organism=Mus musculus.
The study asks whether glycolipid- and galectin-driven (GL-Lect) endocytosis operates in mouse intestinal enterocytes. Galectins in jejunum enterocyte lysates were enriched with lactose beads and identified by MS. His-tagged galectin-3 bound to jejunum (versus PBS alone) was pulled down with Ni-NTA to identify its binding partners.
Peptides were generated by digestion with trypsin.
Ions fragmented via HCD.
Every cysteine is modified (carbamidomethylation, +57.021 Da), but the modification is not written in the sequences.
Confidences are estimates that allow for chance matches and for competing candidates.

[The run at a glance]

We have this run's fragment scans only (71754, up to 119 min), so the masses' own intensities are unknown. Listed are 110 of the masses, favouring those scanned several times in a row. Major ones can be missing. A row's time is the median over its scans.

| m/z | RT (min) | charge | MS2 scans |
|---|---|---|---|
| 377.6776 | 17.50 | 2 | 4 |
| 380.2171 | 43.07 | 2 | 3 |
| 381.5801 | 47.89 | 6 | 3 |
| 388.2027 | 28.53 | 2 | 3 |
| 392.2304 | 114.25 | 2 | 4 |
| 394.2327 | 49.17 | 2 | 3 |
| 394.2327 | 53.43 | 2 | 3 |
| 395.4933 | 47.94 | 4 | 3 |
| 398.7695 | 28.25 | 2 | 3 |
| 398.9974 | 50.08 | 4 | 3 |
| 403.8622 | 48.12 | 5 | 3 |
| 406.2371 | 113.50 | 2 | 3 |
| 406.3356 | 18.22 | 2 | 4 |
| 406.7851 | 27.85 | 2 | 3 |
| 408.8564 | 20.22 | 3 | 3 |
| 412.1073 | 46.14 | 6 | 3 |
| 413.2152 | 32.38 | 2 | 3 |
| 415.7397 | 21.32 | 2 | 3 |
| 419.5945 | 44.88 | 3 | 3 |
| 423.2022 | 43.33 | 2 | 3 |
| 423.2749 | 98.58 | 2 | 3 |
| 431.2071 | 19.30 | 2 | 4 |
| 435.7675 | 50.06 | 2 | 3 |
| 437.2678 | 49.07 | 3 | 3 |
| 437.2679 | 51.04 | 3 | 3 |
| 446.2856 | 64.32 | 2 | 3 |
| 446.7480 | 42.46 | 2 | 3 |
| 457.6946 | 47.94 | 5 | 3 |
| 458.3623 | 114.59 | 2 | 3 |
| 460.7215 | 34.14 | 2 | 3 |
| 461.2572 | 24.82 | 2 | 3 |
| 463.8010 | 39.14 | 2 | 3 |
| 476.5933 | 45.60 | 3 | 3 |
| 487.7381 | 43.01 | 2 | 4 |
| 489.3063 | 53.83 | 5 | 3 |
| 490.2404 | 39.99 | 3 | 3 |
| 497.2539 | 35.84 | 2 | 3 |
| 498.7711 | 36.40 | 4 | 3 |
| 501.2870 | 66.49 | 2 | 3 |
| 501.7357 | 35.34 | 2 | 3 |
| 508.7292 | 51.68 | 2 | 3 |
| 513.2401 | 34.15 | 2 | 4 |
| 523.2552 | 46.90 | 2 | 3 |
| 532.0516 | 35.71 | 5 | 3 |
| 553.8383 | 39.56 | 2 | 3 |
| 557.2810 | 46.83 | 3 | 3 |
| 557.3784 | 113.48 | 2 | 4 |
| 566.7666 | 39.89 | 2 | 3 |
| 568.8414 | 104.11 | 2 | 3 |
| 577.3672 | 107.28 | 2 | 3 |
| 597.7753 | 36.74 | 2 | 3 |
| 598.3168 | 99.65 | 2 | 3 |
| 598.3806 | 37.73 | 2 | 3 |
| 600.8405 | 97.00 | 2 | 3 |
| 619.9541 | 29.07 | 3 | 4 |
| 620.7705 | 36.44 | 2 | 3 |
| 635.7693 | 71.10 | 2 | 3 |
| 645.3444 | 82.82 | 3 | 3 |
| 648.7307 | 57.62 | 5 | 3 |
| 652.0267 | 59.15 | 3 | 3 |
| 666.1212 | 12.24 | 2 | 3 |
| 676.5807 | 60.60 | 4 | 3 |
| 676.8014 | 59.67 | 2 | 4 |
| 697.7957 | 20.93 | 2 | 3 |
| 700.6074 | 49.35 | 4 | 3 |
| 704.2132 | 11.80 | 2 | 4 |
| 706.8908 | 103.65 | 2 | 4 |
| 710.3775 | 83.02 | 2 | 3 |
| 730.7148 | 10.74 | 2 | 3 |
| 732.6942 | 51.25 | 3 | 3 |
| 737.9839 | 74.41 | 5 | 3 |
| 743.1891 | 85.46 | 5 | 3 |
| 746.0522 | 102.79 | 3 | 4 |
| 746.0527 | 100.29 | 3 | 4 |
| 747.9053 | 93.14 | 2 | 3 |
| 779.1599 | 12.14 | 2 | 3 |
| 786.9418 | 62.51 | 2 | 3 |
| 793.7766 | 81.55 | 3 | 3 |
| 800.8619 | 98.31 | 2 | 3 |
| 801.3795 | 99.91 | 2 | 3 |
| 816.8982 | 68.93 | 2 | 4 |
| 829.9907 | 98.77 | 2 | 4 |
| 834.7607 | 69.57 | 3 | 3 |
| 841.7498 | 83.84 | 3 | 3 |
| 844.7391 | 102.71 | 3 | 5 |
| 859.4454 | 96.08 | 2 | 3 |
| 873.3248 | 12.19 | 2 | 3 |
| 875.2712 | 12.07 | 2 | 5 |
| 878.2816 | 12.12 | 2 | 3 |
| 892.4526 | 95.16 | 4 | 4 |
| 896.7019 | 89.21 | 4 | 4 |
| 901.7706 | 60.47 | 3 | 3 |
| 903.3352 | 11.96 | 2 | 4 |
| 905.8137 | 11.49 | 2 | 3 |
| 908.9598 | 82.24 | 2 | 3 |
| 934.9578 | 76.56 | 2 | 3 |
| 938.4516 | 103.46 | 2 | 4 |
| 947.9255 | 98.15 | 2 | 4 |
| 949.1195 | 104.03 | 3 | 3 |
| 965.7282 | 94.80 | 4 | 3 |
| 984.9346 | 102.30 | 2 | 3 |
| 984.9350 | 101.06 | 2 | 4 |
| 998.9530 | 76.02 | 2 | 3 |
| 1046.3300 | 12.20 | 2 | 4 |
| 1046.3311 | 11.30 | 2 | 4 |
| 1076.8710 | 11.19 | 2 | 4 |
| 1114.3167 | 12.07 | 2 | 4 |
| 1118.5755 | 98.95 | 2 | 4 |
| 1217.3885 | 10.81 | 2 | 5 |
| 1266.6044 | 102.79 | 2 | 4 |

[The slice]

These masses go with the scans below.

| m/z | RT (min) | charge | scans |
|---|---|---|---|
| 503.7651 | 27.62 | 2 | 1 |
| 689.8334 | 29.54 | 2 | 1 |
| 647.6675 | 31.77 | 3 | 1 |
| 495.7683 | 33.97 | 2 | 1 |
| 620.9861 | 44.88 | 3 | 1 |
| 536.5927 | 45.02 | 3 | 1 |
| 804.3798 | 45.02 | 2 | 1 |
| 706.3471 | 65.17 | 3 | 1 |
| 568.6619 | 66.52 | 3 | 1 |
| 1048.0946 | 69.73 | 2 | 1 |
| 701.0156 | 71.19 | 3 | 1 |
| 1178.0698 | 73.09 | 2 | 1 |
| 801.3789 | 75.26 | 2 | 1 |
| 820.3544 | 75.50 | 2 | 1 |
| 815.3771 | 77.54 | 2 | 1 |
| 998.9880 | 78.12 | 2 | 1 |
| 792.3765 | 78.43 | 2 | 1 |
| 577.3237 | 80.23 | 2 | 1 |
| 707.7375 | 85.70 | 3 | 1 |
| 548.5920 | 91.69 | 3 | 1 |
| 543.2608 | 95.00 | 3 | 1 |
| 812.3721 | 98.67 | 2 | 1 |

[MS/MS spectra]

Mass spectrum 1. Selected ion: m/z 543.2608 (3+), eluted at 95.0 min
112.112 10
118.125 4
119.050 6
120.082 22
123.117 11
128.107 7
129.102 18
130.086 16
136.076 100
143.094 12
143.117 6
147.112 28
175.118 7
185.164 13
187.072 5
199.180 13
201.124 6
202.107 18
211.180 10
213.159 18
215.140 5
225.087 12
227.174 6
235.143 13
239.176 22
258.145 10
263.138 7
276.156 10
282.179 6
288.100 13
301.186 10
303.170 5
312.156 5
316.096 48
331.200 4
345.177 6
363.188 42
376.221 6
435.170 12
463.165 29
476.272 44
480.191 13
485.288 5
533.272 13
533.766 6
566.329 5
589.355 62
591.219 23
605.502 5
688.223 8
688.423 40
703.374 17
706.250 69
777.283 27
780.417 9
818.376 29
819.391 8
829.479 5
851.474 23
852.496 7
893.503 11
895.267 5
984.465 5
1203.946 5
Annotation: y1 (147.112) | y2 (276.156) | y3 (363.188) | y4 (476.272) | y5 (589.355) | y6 (688.423) | y7 (851.474) | b2 (316.096) | b3 (463.165) | b4 (591.219) | b5 (706.250) | b6 (777.283) | y1-H2O (129.102) | y1-NH3 (130.086) | y2-H2O (258.145) | y3-H2O (345.177) | a2 (288.100) | a3 (435.170) | internal VL-CO (185.164) | internal DA (187.072) | internal LL-CO (199.180) | internal LS (201.124) | internal VL (213.159) | internal LL (227.174) | internal YV-CO (235.143) | internal YV (263.138) | internal YVL (376.221) | imm F (120.082) | imm Y (136.076)
First choice: [Delta:H(2)C(2)]-CEFQDAYVLLSEK
ID confidence: 0.90

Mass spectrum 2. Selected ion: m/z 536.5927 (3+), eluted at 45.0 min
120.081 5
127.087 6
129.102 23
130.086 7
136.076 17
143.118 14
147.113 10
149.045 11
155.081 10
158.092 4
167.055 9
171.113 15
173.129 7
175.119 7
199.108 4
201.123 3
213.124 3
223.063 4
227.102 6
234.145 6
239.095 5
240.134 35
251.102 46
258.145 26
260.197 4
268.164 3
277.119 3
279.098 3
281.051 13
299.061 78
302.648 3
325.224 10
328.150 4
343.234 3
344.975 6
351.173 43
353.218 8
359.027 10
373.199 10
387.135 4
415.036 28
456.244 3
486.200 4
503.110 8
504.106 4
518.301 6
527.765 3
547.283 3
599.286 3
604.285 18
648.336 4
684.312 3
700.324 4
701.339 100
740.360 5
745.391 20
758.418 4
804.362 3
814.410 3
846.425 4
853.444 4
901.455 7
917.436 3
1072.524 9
Annotation: y1 (147.113) | y2 (260.197) | y5 (648.336) | y6 (745.391) | y6++ (373.199) | y9 (1072.524) | b2 (279.098) | y1-H2O (129.102) | y1-NH3 (130.086) | y9-H2O++ (527.765) | a2 (251.102) | imm Y (136.076)
First choice: DYEKPETPECVLK
ID confidence: 0.95

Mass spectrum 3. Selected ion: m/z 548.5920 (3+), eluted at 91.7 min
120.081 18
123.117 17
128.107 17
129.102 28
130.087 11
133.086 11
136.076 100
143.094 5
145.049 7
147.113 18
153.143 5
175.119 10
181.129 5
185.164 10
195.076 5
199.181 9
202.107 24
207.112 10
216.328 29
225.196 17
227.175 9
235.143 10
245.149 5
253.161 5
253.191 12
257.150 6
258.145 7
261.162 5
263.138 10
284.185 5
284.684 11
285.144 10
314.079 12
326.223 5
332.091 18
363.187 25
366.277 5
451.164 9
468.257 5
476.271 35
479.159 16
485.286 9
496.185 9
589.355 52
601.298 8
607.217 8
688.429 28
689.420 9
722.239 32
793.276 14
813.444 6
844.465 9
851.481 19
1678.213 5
Relative to scan 1, this peptide measures about 15.99 Da heavier. Recurring here: scan 1's y1, y3, y4, y5, y6 and y7. Moved by the same mass: that scan's b2 to 332.091, b3 to 479.159, b4 to 607.217, b5 to 722.239, b6 to 793.276.
Annotation: y1 (147.113) | y3 (363.187) | y4 (476.271) | y5 (589.355) | y6 (688.429) | y7 (851.481) | b2 (332.091) | b3 (479.159) | b4 (607.217) | b5 (722.239) | b6 (793.276) | y1-H2O (129.102) | y1-NH3 (130.087) | y2-H2O (258.145) | b2-H2O (314.079) | a3 (451.164) | internal LL-CO (199.181) | internal LL (227.175) | internal YV-CO (235.143) | internal YV (263.138) | imm F (120.081) | imm Y (136.076)
First choice: [Acetyl]-CEFQDAYVLLSEK
ID confidence: 0.90

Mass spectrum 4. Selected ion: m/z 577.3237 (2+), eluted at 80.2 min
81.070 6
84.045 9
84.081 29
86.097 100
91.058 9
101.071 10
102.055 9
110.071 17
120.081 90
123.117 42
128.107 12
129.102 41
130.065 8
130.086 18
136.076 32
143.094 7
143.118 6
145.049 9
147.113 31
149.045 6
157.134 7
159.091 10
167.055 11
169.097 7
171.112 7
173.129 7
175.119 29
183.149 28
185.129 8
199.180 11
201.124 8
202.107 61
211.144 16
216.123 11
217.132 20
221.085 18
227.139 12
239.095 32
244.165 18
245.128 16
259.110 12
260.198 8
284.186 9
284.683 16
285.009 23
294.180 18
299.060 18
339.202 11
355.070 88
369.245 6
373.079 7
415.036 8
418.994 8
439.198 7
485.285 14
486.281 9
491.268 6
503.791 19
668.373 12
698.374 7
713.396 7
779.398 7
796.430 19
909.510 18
Annotation: y1 (147.113) | y2 (294.180) | y5 (668.373) | y6 (796.430) | y7 (909.510) | y8++ (503.791) | b2 (245.128) | y1-H2O (129.102) | y1-NH3 (130.086) | y6-NH3 (779.398) | a2 (217.132) | internal PLQ (339.202) | internal PLQFQV (713.396) | imm Q-NH3 (84.045) | imm K-NH3 (84.081) | imm L/I (86.097) | imm Q (101.071) | imm F (120.081)
First choice: FPLQFQVFK
ID confidence: 0.99

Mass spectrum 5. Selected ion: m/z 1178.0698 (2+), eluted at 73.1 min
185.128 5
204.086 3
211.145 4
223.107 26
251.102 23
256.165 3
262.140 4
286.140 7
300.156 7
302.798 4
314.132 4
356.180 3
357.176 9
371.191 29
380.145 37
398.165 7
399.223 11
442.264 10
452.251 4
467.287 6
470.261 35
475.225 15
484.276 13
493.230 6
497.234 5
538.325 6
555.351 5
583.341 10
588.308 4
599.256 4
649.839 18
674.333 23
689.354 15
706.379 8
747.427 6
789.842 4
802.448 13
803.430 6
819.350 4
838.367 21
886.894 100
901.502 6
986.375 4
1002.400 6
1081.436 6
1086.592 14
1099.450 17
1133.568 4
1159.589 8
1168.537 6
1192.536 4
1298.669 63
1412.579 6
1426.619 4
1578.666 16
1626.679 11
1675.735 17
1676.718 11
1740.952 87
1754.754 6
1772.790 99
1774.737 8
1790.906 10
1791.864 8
Annotation: y2 (262.140) | y6 (674.333) | y11 (1192.536) | y14 (1578.666) | y14++ (789.842) | y15 (1675.735) | y15++ (838.367) | y16 (1772.790) | y16++ (886.894) | b2 (185.128) | b4 (399.223) | b5 (470.261) | b6 (583.341) | y16-H2O (1754.754) | b5-H2O (452.251) | a5 (442.264) | a6 (555.351) | internal VDA (286.140) | internal DAL (300.156) | internal PTD (314.132)
First choice: AIVDALPPPCESACSLPTDVDK
ID confidence: 0.90

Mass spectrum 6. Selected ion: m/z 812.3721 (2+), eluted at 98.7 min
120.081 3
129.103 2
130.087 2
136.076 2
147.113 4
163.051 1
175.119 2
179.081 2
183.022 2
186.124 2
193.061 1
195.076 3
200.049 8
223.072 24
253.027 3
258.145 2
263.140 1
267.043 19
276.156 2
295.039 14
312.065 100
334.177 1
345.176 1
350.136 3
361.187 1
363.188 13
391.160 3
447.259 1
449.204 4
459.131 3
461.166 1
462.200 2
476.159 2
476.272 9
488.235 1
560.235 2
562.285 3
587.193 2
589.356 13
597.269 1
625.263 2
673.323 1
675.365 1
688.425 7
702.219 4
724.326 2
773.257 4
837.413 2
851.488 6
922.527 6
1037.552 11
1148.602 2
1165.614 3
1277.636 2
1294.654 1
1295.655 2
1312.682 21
Relative to scan 1, the neutral mass is about 4.03 Da lighter. Recurring here: that scan's y1, y2, y3, y4, y5, y6 and y7. Moved by the same mass: scan 1's b2 to 312.065, b3 to 459.131, b4 to 587.193, b5 to 702.219, b6 to 773.257.
Annotation: y1 (147.113) | y2 (276.156) | y3 (363.188) | y4 (476.272) | y5 (589.356) | y6 (688.425) | y7 (851.488) | y8 (922.527) | y9 (1037.552) | y10 (1165.614) | y11 (1312.682) | b2 (312.065) | b3 (459.131) | b4 (587.193) | b5 (702.219) | b6 (773.257) | y1-H2O (129.103) | y1-NH3 (130.087) | y2-H2O (258.145) | y3-H2O (345.176) | y11-NH3 (1295.655) | internal YV (263.140) | internal AYV (334.177) | internal DAY (350.136) | internal FQD (391.160) | internal AYVL (447.259) | internal DAYV (449.204) | internal FQDA (462.200) | imm F (120.081) | imm Y (136.076)
First choice: CEFQDAYVLLSEK with a sodium ion in place of a proton (+21.982 Da) (unlocalised)
ID confidence: 0.90

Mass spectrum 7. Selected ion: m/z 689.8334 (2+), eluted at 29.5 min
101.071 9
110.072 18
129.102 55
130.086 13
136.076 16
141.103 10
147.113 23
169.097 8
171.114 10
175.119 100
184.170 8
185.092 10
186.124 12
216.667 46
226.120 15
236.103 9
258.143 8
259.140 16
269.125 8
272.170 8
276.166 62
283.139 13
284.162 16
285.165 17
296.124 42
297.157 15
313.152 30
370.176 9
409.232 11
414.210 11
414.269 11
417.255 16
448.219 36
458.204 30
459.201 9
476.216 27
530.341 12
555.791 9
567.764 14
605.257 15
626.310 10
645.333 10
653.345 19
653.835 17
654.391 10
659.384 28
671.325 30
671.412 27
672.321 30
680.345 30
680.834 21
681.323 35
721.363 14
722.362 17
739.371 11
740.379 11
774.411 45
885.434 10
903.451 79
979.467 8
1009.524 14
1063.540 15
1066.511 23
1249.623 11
Annotation: no ion series assigned
First choice: not identified

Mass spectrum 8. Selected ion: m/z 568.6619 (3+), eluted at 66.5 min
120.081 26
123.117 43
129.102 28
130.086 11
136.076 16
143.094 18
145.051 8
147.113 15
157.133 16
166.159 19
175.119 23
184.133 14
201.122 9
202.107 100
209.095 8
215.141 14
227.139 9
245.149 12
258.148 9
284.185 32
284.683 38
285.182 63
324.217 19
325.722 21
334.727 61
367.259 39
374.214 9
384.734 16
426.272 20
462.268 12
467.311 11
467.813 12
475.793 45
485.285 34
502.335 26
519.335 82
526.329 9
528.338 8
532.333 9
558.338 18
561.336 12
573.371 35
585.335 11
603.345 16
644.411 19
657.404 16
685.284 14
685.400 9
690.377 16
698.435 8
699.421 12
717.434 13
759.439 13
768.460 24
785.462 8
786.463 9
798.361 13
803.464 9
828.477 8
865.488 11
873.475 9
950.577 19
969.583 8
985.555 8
Annotation: y1 (175.119) | y4 (502.335) | y5 (573.371) | y6 (644.411) | y7 (759.439) | y8 (873.475) | a2 (215.141) | imm F (120.081)
First choice: LEKLFVTNDAATILR
ID confidence: 0.90

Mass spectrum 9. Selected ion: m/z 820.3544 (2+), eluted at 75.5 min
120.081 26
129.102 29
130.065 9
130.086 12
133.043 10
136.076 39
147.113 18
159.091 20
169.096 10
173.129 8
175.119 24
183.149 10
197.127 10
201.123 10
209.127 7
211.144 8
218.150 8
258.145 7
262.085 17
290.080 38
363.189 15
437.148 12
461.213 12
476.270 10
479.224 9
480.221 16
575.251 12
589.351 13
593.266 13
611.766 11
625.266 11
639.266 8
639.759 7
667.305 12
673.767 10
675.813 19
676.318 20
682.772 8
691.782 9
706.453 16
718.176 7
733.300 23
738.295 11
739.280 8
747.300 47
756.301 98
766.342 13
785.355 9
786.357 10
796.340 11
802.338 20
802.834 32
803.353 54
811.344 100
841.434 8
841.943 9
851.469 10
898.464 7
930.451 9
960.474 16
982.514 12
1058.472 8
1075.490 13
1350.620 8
Against scan 3, this peptide measures about 4.06 Da lighter. The peaks in common include scan 3's y1, y3, y4 and y5. Moved by the same mass: that scan's b5 to 718.176.
Annotation: y1 (147.113) | y3 (363.189) | y4 (476.270) | y5 (589.351) | y9 (1075.490) | y11 (1350.620) | y11++ (675.813) | b2 (290.080) | b3 (437.148) | b5 (718.176) | y1-H2O (129.102) | y1-NH3 (130.086) | y2-H2O (258.145) | y9-NH3 (1058.472) | y10-H2O++ (593.266) | y11-NH3++ (667.305) | a1 (133.043) | a2 (262.085) | precursor-H2O++ (811.344) | imm F (120.081) | imm Y (136.076) | y11++ 13C (676.318)
First choice: CEFQDAYVLLSEK with a calcium ion in place of two protons (+37.947 Da) (unlocalised)
ID confidence: 0.90

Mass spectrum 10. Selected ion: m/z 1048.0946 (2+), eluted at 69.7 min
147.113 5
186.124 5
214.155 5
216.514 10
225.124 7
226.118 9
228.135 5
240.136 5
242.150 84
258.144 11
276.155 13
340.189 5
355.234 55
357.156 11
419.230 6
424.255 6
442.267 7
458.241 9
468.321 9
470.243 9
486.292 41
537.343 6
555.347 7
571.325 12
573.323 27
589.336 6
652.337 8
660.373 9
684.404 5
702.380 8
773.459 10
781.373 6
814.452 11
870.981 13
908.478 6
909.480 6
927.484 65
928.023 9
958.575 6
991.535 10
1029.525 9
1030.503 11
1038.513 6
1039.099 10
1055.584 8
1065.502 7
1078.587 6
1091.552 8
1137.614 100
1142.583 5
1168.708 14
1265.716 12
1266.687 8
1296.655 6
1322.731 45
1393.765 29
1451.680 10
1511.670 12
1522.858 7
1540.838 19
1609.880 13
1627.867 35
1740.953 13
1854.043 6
Annotation: y1 (147.113) | y2 (276.155) | y4 (486.292) | y5 (573.323) | y8 (927.484) | y10 (1137.614) | y11 (1265.716) | y12 (1322.731) | y13 (1393.765) | y14 (1540.838) | y15 (1627.867) | y16 (1740.953) | y16++ (870.981) | y17 (1854.043) | b2 (242.150) | b3 (355.234) | b4 (468.321) | b5 (555.347) | b7 (773.459) | b9 (958.575) | b11 (1168.708) | b14 (1522.858) | b15 (1609.880) | y2-H2O (258.144) | y8-H2O (909.480) | b2-NH3 (225.124) | b5-H2O (537.343) | b6-H2O (684.404) | a2 (214.155) | precursor-H2O++ (1039.099) | internal GK (186.124) | internal PQ (226.118) | internal PIE (340.189) | internal LSFA (419.230) | internal QILS (442.267)
First choice: IQILSFAGKPLPQESPIEK
ID confidence: 0.99

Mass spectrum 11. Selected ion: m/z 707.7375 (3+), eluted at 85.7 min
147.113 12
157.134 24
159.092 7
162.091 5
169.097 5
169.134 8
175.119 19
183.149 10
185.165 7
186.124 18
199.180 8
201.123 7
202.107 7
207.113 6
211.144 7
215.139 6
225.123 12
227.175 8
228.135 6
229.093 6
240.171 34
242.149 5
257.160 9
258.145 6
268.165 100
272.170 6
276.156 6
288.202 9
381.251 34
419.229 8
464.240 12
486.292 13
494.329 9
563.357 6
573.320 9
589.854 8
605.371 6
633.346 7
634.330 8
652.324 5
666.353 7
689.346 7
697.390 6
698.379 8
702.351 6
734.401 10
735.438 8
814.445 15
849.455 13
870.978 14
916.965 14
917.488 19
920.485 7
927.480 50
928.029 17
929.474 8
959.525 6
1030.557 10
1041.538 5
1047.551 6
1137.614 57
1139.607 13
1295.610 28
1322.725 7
Relative to scan 10, the neutral mass is about 26.02 Da heavier. The peaks in common include scan 10's y1, y2, y4, y5, y8, y10, y12 and y16++. Shifted by that mass: scan 10's b2 to 268.165, b3 to 381.251, b4 to 494.329.
Annotation: y1 (147.113) | y2 (276.156) | y4 (486.292) | y5 (573.320) | y8 (927.480) | y8++ (464.240) | y10 (1137.614) | y12 (1322.725) | y13++ (697.390) | y15++ (814.445) | y16++ (870.978) | b2 (268.165) | b3 (381.251) | b4 (494.329) | y2-H2O (258.145) | b5-H2O (563.357) | a2 (240.171) | internal PL-CO (183.149) | internal GK (186.124) | internal IL-CO (199.180) | internal LS (201.123) | internal PL (211.144) | internal IL (227.175) | internal QI (242.149) | internal AGK (257.160) | internal LSFA (419.229)
First choice: [Delta:H(2)C(2)]-IQILSFAGKPLPQESPIEK
ID confidence: 0.85

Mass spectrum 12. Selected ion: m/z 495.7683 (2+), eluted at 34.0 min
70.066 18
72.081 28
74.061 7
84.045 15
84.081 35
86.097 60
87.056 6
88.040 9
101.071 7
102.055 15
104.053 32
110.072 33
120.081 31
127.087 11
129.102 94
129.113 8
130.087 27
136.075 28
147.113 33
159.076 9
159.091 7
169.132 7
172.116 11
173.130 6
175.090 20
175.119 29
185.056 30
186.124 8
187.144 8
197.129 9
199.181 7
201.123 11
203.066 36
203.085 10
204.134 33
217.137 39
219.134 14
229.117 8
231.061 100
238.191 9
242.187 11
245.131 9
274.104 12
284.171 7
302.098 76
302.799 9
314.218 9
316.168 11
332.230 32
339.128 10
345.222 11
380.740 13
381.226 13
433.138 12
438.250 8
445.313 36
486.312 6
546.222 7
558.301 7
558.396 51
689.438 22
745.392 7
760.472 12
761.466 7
Annotation: y1 (147.113) | y2 (204.134) | y3 (332.230) | y4 (445.313) | y5 (558.396) | y6 (689.438) | y6++ (345.222) | y7 (760.472) | y7++ (380.740) | y8++ (438.250) | b2 (231.061) | b3 (302.098) | b4 (433.138) | b5 (546.222) | y1-H2O (129.102) | y1-NH3 (130.087) | y2-H2O (186.124) | y3-H2O (314.218) | a1 (88.040) | a2 (203.066) | a3 (274.104) | internal AM-CO (175.090) | internal AM (203.085) | internal ML-CO (217.137) | internal LK (242.187) | internal ML (245.131) | internal AML (316.168) | internal MLLK (486.312) | imm K-NH3 (84.081) | imm L/I (86.097) | imm M (104.053)
First choice: DDAMLLKGK
ID confidence: 0.99

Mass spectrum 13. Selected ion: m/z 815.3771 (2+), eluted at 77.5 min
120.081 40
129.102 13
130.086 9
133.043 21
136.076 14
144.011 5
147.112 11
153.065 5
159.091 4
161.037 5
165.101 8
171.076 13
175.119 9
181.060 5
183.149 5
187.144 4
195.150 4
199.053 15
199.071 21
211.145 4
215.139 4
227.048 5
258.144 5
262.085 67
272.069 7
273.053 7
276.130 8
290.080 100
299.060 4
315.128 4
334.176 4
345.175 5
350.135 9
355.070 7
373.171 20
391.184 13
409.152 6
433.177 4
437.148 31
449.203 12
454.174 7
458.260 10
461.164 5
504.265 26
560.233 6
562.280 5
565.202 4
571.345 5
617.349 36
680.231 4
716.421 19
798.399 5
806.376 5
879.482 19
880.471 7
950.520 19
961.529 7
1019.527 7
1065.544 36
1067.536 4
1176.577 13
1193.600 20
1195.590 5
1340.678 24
Relative to scan 9, the neutral mass is about 9.95 Da lighter. The peaks in common include that scan's b2, b3 and y1. Shifted by that mass: scan 9's y9 to 1065.544, y11 to 1340.678.
Annotation: y1 (147.112) | y3 (391.184) | y4 (504.265) | y5 (617.349) | y6 (716.421) | y7 (879.482) | y8 (950.520) | y9 (1065.544) | y10 (1193.600) | y11 (1340.678) | b2 (290.080) | b3 (437.148) | b4 (565.202) | b5 (680.231) | y1-H2O (129.102) | y1-NH3 (130.086) | y2-H2O (258.144) | y3-H2O (373.171) | y10-NH3 (1176.577) | b2-H2O (272.069) | a1 (133.043) | a2 (262.085) | a3 (409.152) | precursor-H2O++ (806.376) | internal QDA (315.128) | internal AYV (334.176) | internal DAY (350.135) | internal DAYV (449.203) | imm F (120.081) | imm Y (136.076)
First choice: CEFQDAYVLLS[Formyl]EK
ID confidence: 0.90

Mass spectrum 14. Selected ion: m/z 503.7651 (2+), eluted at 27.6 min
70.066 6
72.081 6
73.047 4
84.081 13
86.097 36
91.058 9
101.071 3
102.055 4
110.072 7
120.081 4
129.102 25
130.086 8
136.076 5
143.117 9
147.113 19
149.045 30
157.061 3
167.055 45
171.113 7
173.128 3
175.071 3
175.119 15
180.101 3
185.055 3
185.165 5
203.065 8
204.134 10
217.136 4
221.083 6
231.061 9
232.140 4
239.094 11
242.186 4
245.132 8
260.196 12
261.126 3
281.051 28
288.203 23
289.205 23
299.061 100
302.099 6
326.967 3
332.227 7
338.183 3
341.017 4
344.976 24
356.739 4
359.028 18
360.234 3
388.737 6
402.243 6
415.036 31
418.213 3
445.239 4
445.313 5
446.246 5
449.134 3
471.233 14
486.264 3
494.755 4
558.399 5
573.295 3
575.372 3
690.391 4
Against scan 12, the neutral mass is about 15.99 Da heavier. Shared peaks include scan 12's b2, b3, y1, y2, y3, y4 and y5. Moved by the same mass, divided by the ion's charge: scan 12's b4 to 449.134, y7++ to 388.737, y8++ to 446.246.
Annotation: y1 (147.113) | y2 (204.134) | y3 (332.227) | y4 (445.313) | y5 (558.399) | y7++ (388.737) | y8++ (446.246) | b2 (231.061) | b3 (302.099) | b4 (449.134) | y1-H2O (129.102) | y1-NH3 (130.086) | y7-CH4SO++ (356.739) | a2 (203.065) | precursor-H2O++ (494.755) | imm K-NH3 (84.081) | imm L/I (86.097)
First choice: DDAM[Oxidation]LLKGK
ID confidence: 0.99

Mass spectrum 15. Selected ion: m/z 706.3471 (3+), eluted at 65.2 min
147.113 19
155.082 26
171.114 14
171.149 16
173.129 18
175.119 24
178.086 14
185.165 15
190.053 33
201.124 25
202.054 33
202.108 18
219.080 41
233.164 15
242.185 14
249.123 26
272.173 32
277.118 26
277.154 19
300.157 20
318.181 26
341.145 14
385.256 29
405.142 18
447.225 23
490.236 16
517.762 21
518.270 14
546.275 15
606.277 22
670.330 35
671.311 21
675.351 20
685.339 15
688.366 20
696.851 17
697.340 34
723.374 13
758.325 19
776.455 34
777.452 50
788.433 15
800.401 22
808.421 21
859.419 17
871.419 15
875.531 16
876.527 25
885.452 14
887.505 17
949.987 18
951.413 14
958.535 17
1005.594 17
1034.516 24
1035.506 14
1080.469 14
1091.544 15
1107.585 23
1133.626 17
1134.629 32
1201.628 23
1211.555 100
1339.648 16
Annotation: y6 (671.311) | y7 (758.325) | y8 (871.419) | y12 (1211.555) | y12++ (606.277) | y13 (1339.648) | y13++ (670.330) | y15++ (800.401) | y17++ (885.452) | y18++ (949.987) | b2 (219.080) | b4 (405.142) | b2-CH4SO (155.082) | b4-CH4SO (341.145) | internal EGI (300.157) | internal GIF (318.181) | internal EGIF (447.225)
First choice: AM[Oxidation]EGIFIKPGADLSTGHDEL
ID confidence: 0.90

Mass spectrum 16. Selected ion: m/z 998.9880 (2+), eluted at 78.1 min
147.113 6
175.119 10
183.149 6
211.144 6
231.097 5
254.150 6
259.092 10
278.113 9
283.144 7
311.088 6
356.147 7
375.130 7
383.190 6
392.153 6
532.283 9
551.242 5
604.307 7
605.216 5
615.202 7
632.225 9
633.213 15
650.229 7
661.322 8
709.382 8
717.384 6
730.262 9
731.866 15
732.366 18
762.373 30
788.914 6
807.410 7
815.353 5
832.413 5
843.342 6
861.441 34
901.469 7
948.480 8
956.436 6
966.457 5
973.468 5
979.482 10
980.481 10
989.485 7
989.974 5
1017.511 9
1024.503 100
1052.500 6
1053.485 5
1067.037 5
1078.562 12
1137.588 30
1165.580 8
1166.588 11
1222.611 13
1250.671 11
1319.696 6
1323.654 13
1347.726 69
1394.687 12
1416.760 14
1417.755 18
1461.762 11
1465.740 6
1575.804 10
Annotation: y1 (175.119) | y5 (532.283) | y6 (661.322) | y7 (762.373) | y8 (861.441) | y9 (1024.503) | y10 (1137.588) | y11 (1250.671) | y12 (1347.726) | y13 (1461.762) | y14 (1575.804) | b2 (259.092) | b8 (973.468) | b5-H2O (632.225) | b5-NH3 (633.213) | b6-NH3 (730.262) | b7-NH3 (843.342) | b8-NH3 (956.436) | a2 (231.097) | precursor-H2O++ (989.974) | internal PL-CO (183.149) | internal PL (211.144) | internal YN (278.113) | internal YNN (392.153)
First choice: EEYNNPLIYVTENGVSR
ID confidence: 0.99
Likely also present: KVADALANAAGHLDDLPGALSALSDLHAHK/3 at m/z 997.86, with y1 (147.113) | y7 (807.410) | y10 (1078.562) | y13 (1319.696) | y14 (1416.760)

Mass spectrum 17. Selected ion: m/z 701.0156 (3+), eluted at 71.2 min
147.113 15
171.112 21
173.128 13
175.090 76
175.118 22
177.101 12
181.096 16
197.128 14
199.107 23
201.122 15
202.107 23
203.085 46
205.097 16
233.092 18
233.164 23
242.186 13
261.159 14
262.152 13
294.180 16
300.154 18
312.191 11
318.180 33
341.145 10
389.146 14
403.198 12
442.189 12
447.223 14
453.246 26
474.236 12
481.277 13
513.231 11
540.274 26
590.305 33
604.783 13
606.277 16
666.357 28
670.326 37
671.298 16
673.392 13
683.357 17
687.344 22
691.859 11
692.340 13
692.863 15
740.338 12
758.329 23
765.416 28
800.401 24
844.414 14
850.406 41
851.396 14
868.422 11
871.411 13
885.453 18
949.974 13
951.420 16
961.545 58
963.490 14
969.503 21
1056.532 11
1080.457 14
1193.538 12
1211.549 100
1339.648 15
Compared with scan 15, this peptide measures about 15.99 Da lighter. Shared peaks include scan 15's y8, y12, y12++, y13, y13++, y15++, y17++ and y18++. Moved by the same mass: scan 15's b2 to 203.085, b4 to 389.146.
Annotation: y4 (513.231) | y6 (671.298) | y7 (758.329) | y8 (871.411) | y12 (1211.549) | y12++ (606.277) | y13 (1339.648) | y13++ (670.326) | y15++ (800.401) | y17++ (885.453) | y18++ (949.974) | b2 (203.085) | b4 (389.146) | y12-H2O (1193.538) | a2 (175.090) | internal EGI (300.154) | internal GIF (318.180) | internal PGAD (341.145) | internal EGIF (447.223)
First choice: AMEGIFIKPGADLSTGHDEL
ID confidence: 0.99

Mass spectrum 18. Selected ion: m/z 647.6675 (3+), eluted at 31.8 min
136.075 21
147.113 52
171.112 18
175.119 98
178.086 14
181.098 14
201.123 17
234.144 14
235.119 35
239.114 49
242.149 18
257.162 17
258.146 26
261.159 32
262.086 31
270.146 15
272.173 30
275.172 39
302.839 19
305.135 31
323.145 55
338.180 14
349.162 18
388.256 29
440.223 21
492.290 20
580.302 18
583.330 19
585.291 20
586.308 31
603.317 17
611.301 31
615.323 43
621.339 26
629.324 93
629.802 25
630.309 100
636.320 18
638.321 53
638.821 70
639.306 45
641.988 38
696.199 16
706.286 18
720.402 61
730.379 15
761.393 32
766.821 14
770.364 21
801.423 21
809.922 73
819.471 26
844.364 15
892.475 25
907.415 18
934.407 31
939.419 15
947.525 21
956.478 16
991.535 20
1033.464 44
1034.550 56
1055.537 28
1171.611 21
Annotation: y1 (175.119) | y4 (492.290) | y5 (621.339) | y6 (720.402) | y7 (819.471) | y8 (947.525) | y9 (1034.550) | y10 (1171.611) | y10++ (586.308) | y13++ (761.393) | y14++ (809.922) | b3 (323.145) | b7 (770.364) | b8 (907.415) | b11++ (611.301) | y2-NH3 (257.162) | y5-H2O (603.317) | y14-NH3++ (801.423) | b3-H2O (305.135) | precursor-NH3+++ (641.988) | internal NHP (349.162)
First choice: ANHPHNVHSQVVEAFVR
ID confidence: 0.99

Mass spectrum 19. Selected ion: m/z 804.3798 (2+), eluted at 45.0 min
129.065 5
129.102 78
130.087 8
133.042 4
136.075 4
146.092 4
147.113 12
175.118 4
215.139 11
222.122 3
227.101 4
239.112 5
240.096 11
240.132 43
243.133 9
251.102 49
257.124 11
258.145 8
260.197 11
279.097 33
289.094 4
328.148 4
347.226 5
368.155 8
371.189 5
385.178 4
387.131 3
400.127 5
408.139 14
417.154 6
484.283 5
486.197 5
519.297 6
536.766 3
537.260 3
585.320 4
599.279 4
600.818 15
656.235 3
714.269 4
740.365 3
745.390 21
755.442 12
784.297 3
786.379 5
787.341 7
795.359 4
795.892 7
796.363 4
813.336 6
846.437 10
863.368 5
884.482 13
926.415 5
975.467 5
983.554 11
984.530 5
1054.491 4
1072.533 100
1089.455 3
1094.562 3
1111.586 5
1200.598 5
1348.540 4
The same neutral mass as scan 2, at another charge and at about the same time. Shared peaks include that scan's b2, y1, y2, y6 and y9.
Annotation: y1 (147.113) | y2 (260.197) | y4 (519.297) | y6 (745.390) | y7 (846.437) | y9 (1072.533) | y9++ (536.766) | y10++ (600.818) | b2 (279.097) | b3 (408.139) | b7 (863.368) | y1-H2O (129.102) | y1-NH3 (130.087) | a2 (251.102) | internal PE (227.101) | internal EK-H2O (240.132) | internal EK (258.145) | internal PET (328.148) | internal PEC (387.131) | internal PECV (486.197) | imm C(cam) (133.042) | imm Y (136.075)
First choice: DYEKPETPECVLK
ID confidence: 0.90

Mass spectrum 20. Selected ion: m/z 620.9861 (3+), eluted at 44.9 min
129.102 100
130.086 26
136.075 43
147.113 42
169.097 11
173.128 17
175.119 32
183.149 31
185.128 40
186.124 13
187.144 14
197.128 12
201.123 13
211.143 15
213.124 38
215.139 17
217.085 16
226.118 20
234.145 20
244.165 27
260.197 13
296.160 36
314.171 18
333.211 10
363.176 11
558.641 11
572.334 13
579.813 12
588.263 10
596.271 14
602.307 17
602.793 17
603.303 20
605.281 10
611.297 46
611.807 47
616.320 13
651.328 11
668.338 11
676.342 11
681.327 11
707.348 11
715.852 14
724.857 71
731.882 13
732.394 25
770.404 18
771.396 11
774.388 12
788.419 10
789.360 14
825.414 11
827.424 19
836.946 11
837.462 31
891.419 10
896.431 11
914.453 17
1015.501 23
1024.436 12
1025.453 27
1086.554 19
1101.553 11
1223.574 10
Annotation: y1 (147.113) | y2 (234.145) | y3 (333.211) | y6 (616.320) | y8 (770.404) | y9 (827.424) | y10 (914.453) | y11 (1015.501) | y12 (1086.554) | y14++ (676.342) | y15++ (724.857) | y16++ (774.388) | b2 (213.124) | b3 (314.171) | b15++ (707.348) | y1-H2O (129.102) | y1-NH3 (130.086) | y10-H2O (896.431) | y13-H2O++ (603.303) | y15-H2O++ (715.852) | b3-H2O (296.160) | a2 (185.128) | internal GPA (226.118) | internal PQH (363.176)
First choice: [Acetyl]-VATVPQHATSGPGPADVSK
ID confidence: 0.90

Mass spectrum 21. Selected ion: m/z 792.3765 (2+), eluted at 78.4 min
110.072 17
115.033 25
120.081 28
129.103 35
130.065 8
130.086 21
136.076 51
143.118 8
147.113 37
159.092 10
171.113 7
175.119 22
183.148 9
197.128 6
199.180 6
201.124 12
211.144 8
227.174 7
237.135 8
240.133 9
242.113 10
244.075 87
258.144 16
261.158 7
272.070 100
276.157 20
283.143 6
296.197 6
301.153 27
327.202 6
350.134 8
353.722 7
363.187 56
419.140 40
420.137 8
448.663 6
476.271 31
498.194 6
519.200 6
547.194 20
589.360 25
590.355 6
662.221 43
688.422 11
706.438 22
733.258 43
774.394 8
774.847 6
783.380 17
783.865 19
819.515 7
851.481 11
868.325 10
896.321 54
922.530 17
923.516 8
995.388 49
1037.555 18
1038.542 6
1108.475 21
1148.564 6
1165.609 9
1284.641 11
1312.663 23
Against scan 6, this peptide measures about 39.99 Da lighter. Recurring here: that scan's y4, y5, y6, y7, y8, y9, y10 and y11. Moved by the same mass: scan 6's b2 to 272.070, b3 to 419.140, b4 to 547.194, b5 to 662.221, b6 to 733.258.
Annotation: y1 (147.113) | y2 (276.157) | y3 (363.187) | y4 (476.271) | y5 (589.360) | y6 (688.422) | y7 (851.481) | y8 (922.530) | y9 (1037.555) | y10 (1165.609) | y11 (1312.663) | b2 (272.070) | b3 (419.140) | b4 (547.194) | b5 (662.221) | b6 (733.258) | b7 (896.321) | b8 (995.388) | b9 (1108.475) | y1-H2O (129.103) | y1-NH3 (130.086) | y2-H2O (258.144) | y10-NH3 (1148.564) | a2 (244.075) | a4 (519.200) | a7 (868.325) | precursor-H2O++ (783.380) | precursor-NH3++ (783.865) | internal LL-CO (199.180) | internal LS (201.124) | internal LL (227.174) | internal DAY (350.134) | imm F (120.081) | imm Y (136.076)
First choice: CE[Dehydrated]FQDAYVLLSEK
ID confidence: 0.90

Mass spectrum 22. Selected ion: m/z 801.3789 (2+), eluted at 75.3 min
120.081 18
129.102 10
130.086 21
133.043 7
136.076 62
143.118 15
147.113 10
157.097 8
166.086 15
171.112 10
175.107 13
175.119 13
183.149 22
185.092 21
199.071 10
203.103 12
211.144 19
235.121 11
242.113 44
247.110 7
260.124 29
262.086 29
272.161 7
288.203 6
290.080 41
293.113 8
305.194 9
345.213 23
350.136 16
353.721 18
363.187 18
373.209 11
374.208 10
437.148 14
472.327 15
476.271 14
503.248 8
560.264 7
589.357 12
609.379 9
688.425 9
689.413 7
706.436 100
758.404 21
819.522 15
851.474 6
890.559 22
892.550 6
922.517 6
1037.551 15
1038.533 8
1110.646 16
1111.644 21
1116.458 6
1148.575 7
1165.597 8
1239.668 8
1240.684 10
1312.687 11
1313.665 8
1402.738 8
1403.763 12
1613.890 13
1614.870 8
Compared with scan 21, the neutral mass is about 18.00 Da heavier. The peaks in common include that scan's y4, y5, y6, y7, y8, y9, y10 and y11. Moved by the same mass: scan 21's b2 to 290.080, b3 to 437.148.
Annotation: y1 (147.113) | y3 (363.187) | y4 (476.271) | y5 (589.357) | y6 (688.425) | y7 (851.474) | y8 (922.517) | y9 (1037.551) | y10 (1165.597) | y11 (1312.687) | b2 (290.080) | b3 (437.148) | y1-H2O (129.102) | y1-NH3 (130.086) | y10-NH3 (1148.575) | a1 (133.043) | a2 (262.086) | internal DAY (350.136) | imm F (120.081) | imm Y (136.076)
First choice: CEFQDAYVLLSEK
ID confidence: 0.99
Likely also present: TTGIVM[Oxidation]DSGDGVTHTVPIYEGYALPHAILR/4 at m/z 800.66, with y1 (175.119) | b2 (203.103) | b3 (260.124) | y2 (288.203) | b4 (373.209) | y4 (472.327) | y5 (609.379) | y6 (706.436) | y7 (819.522) | y8 (890.559) | y10 (1110.646) | y12 (1402.738)

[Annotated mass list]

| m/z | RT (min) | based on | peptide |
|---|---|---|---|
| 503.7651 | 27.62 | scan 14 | DDAM[Oxidation]LLKGK |
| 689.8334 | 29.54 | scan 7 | unknown |
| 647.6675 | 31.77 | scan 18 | ANHPHNVHSQVVEAFVR |
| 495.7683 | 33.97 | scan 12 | DDAMLLKGK |
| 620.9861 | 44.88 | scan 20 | [Acetyl]-VATVPQHATSGPGPADVSK |
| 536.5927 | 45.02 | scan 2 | DYEKPETPECVLK |
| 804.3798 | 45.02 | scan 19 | DYEKPETPECVLK |
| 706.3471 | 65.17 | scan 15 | AM[Oxidation]EGIFIKPGADLSTGHDEL |
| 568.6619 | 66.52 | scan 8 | LEKLFVTNDAATILR |
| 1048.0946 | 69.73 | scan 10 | IQILSFAGKPLPQESPIEK |
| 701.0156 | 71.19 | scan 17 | AMEGIFIKPGADLSTGHDEL |
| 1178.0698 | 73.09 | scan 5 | AIVDALPPPCESACSLPTDVDK |
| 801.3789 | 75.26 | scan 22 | CEFQDAYVLLSEK |
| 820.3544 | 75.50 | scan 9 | CEFQDAYVLLSEK plus a calcium ion in place of two protons (+37.947 Da), site not determined |
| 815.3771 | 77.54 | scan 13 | CEFQDAYVLLS[Formyl]EK |
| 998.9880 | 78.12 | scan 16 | EEYNNPLIYVTENGVSR |
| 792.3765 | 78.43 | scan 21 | CE[Dehydrated]FQDAYVLLSEK |
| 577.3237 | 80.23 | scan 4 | FPLQFQVFK |
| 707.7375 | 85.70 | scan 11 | [Delta:H(2)C(2)]-IQILSFAGKPLPQESPIEK |
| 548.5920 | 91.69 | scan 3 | [Acetyl]-CEFQDAYVLLSEK |
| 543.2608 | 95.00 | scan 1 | [Delta:H(2)C(2)]-CEFQDAYVLLSEK |
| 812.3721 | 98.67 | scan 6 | CEFQDAYVLLSEK and a sodium ion in place of a proton (+21.982 Da), position not fixed by the fragments |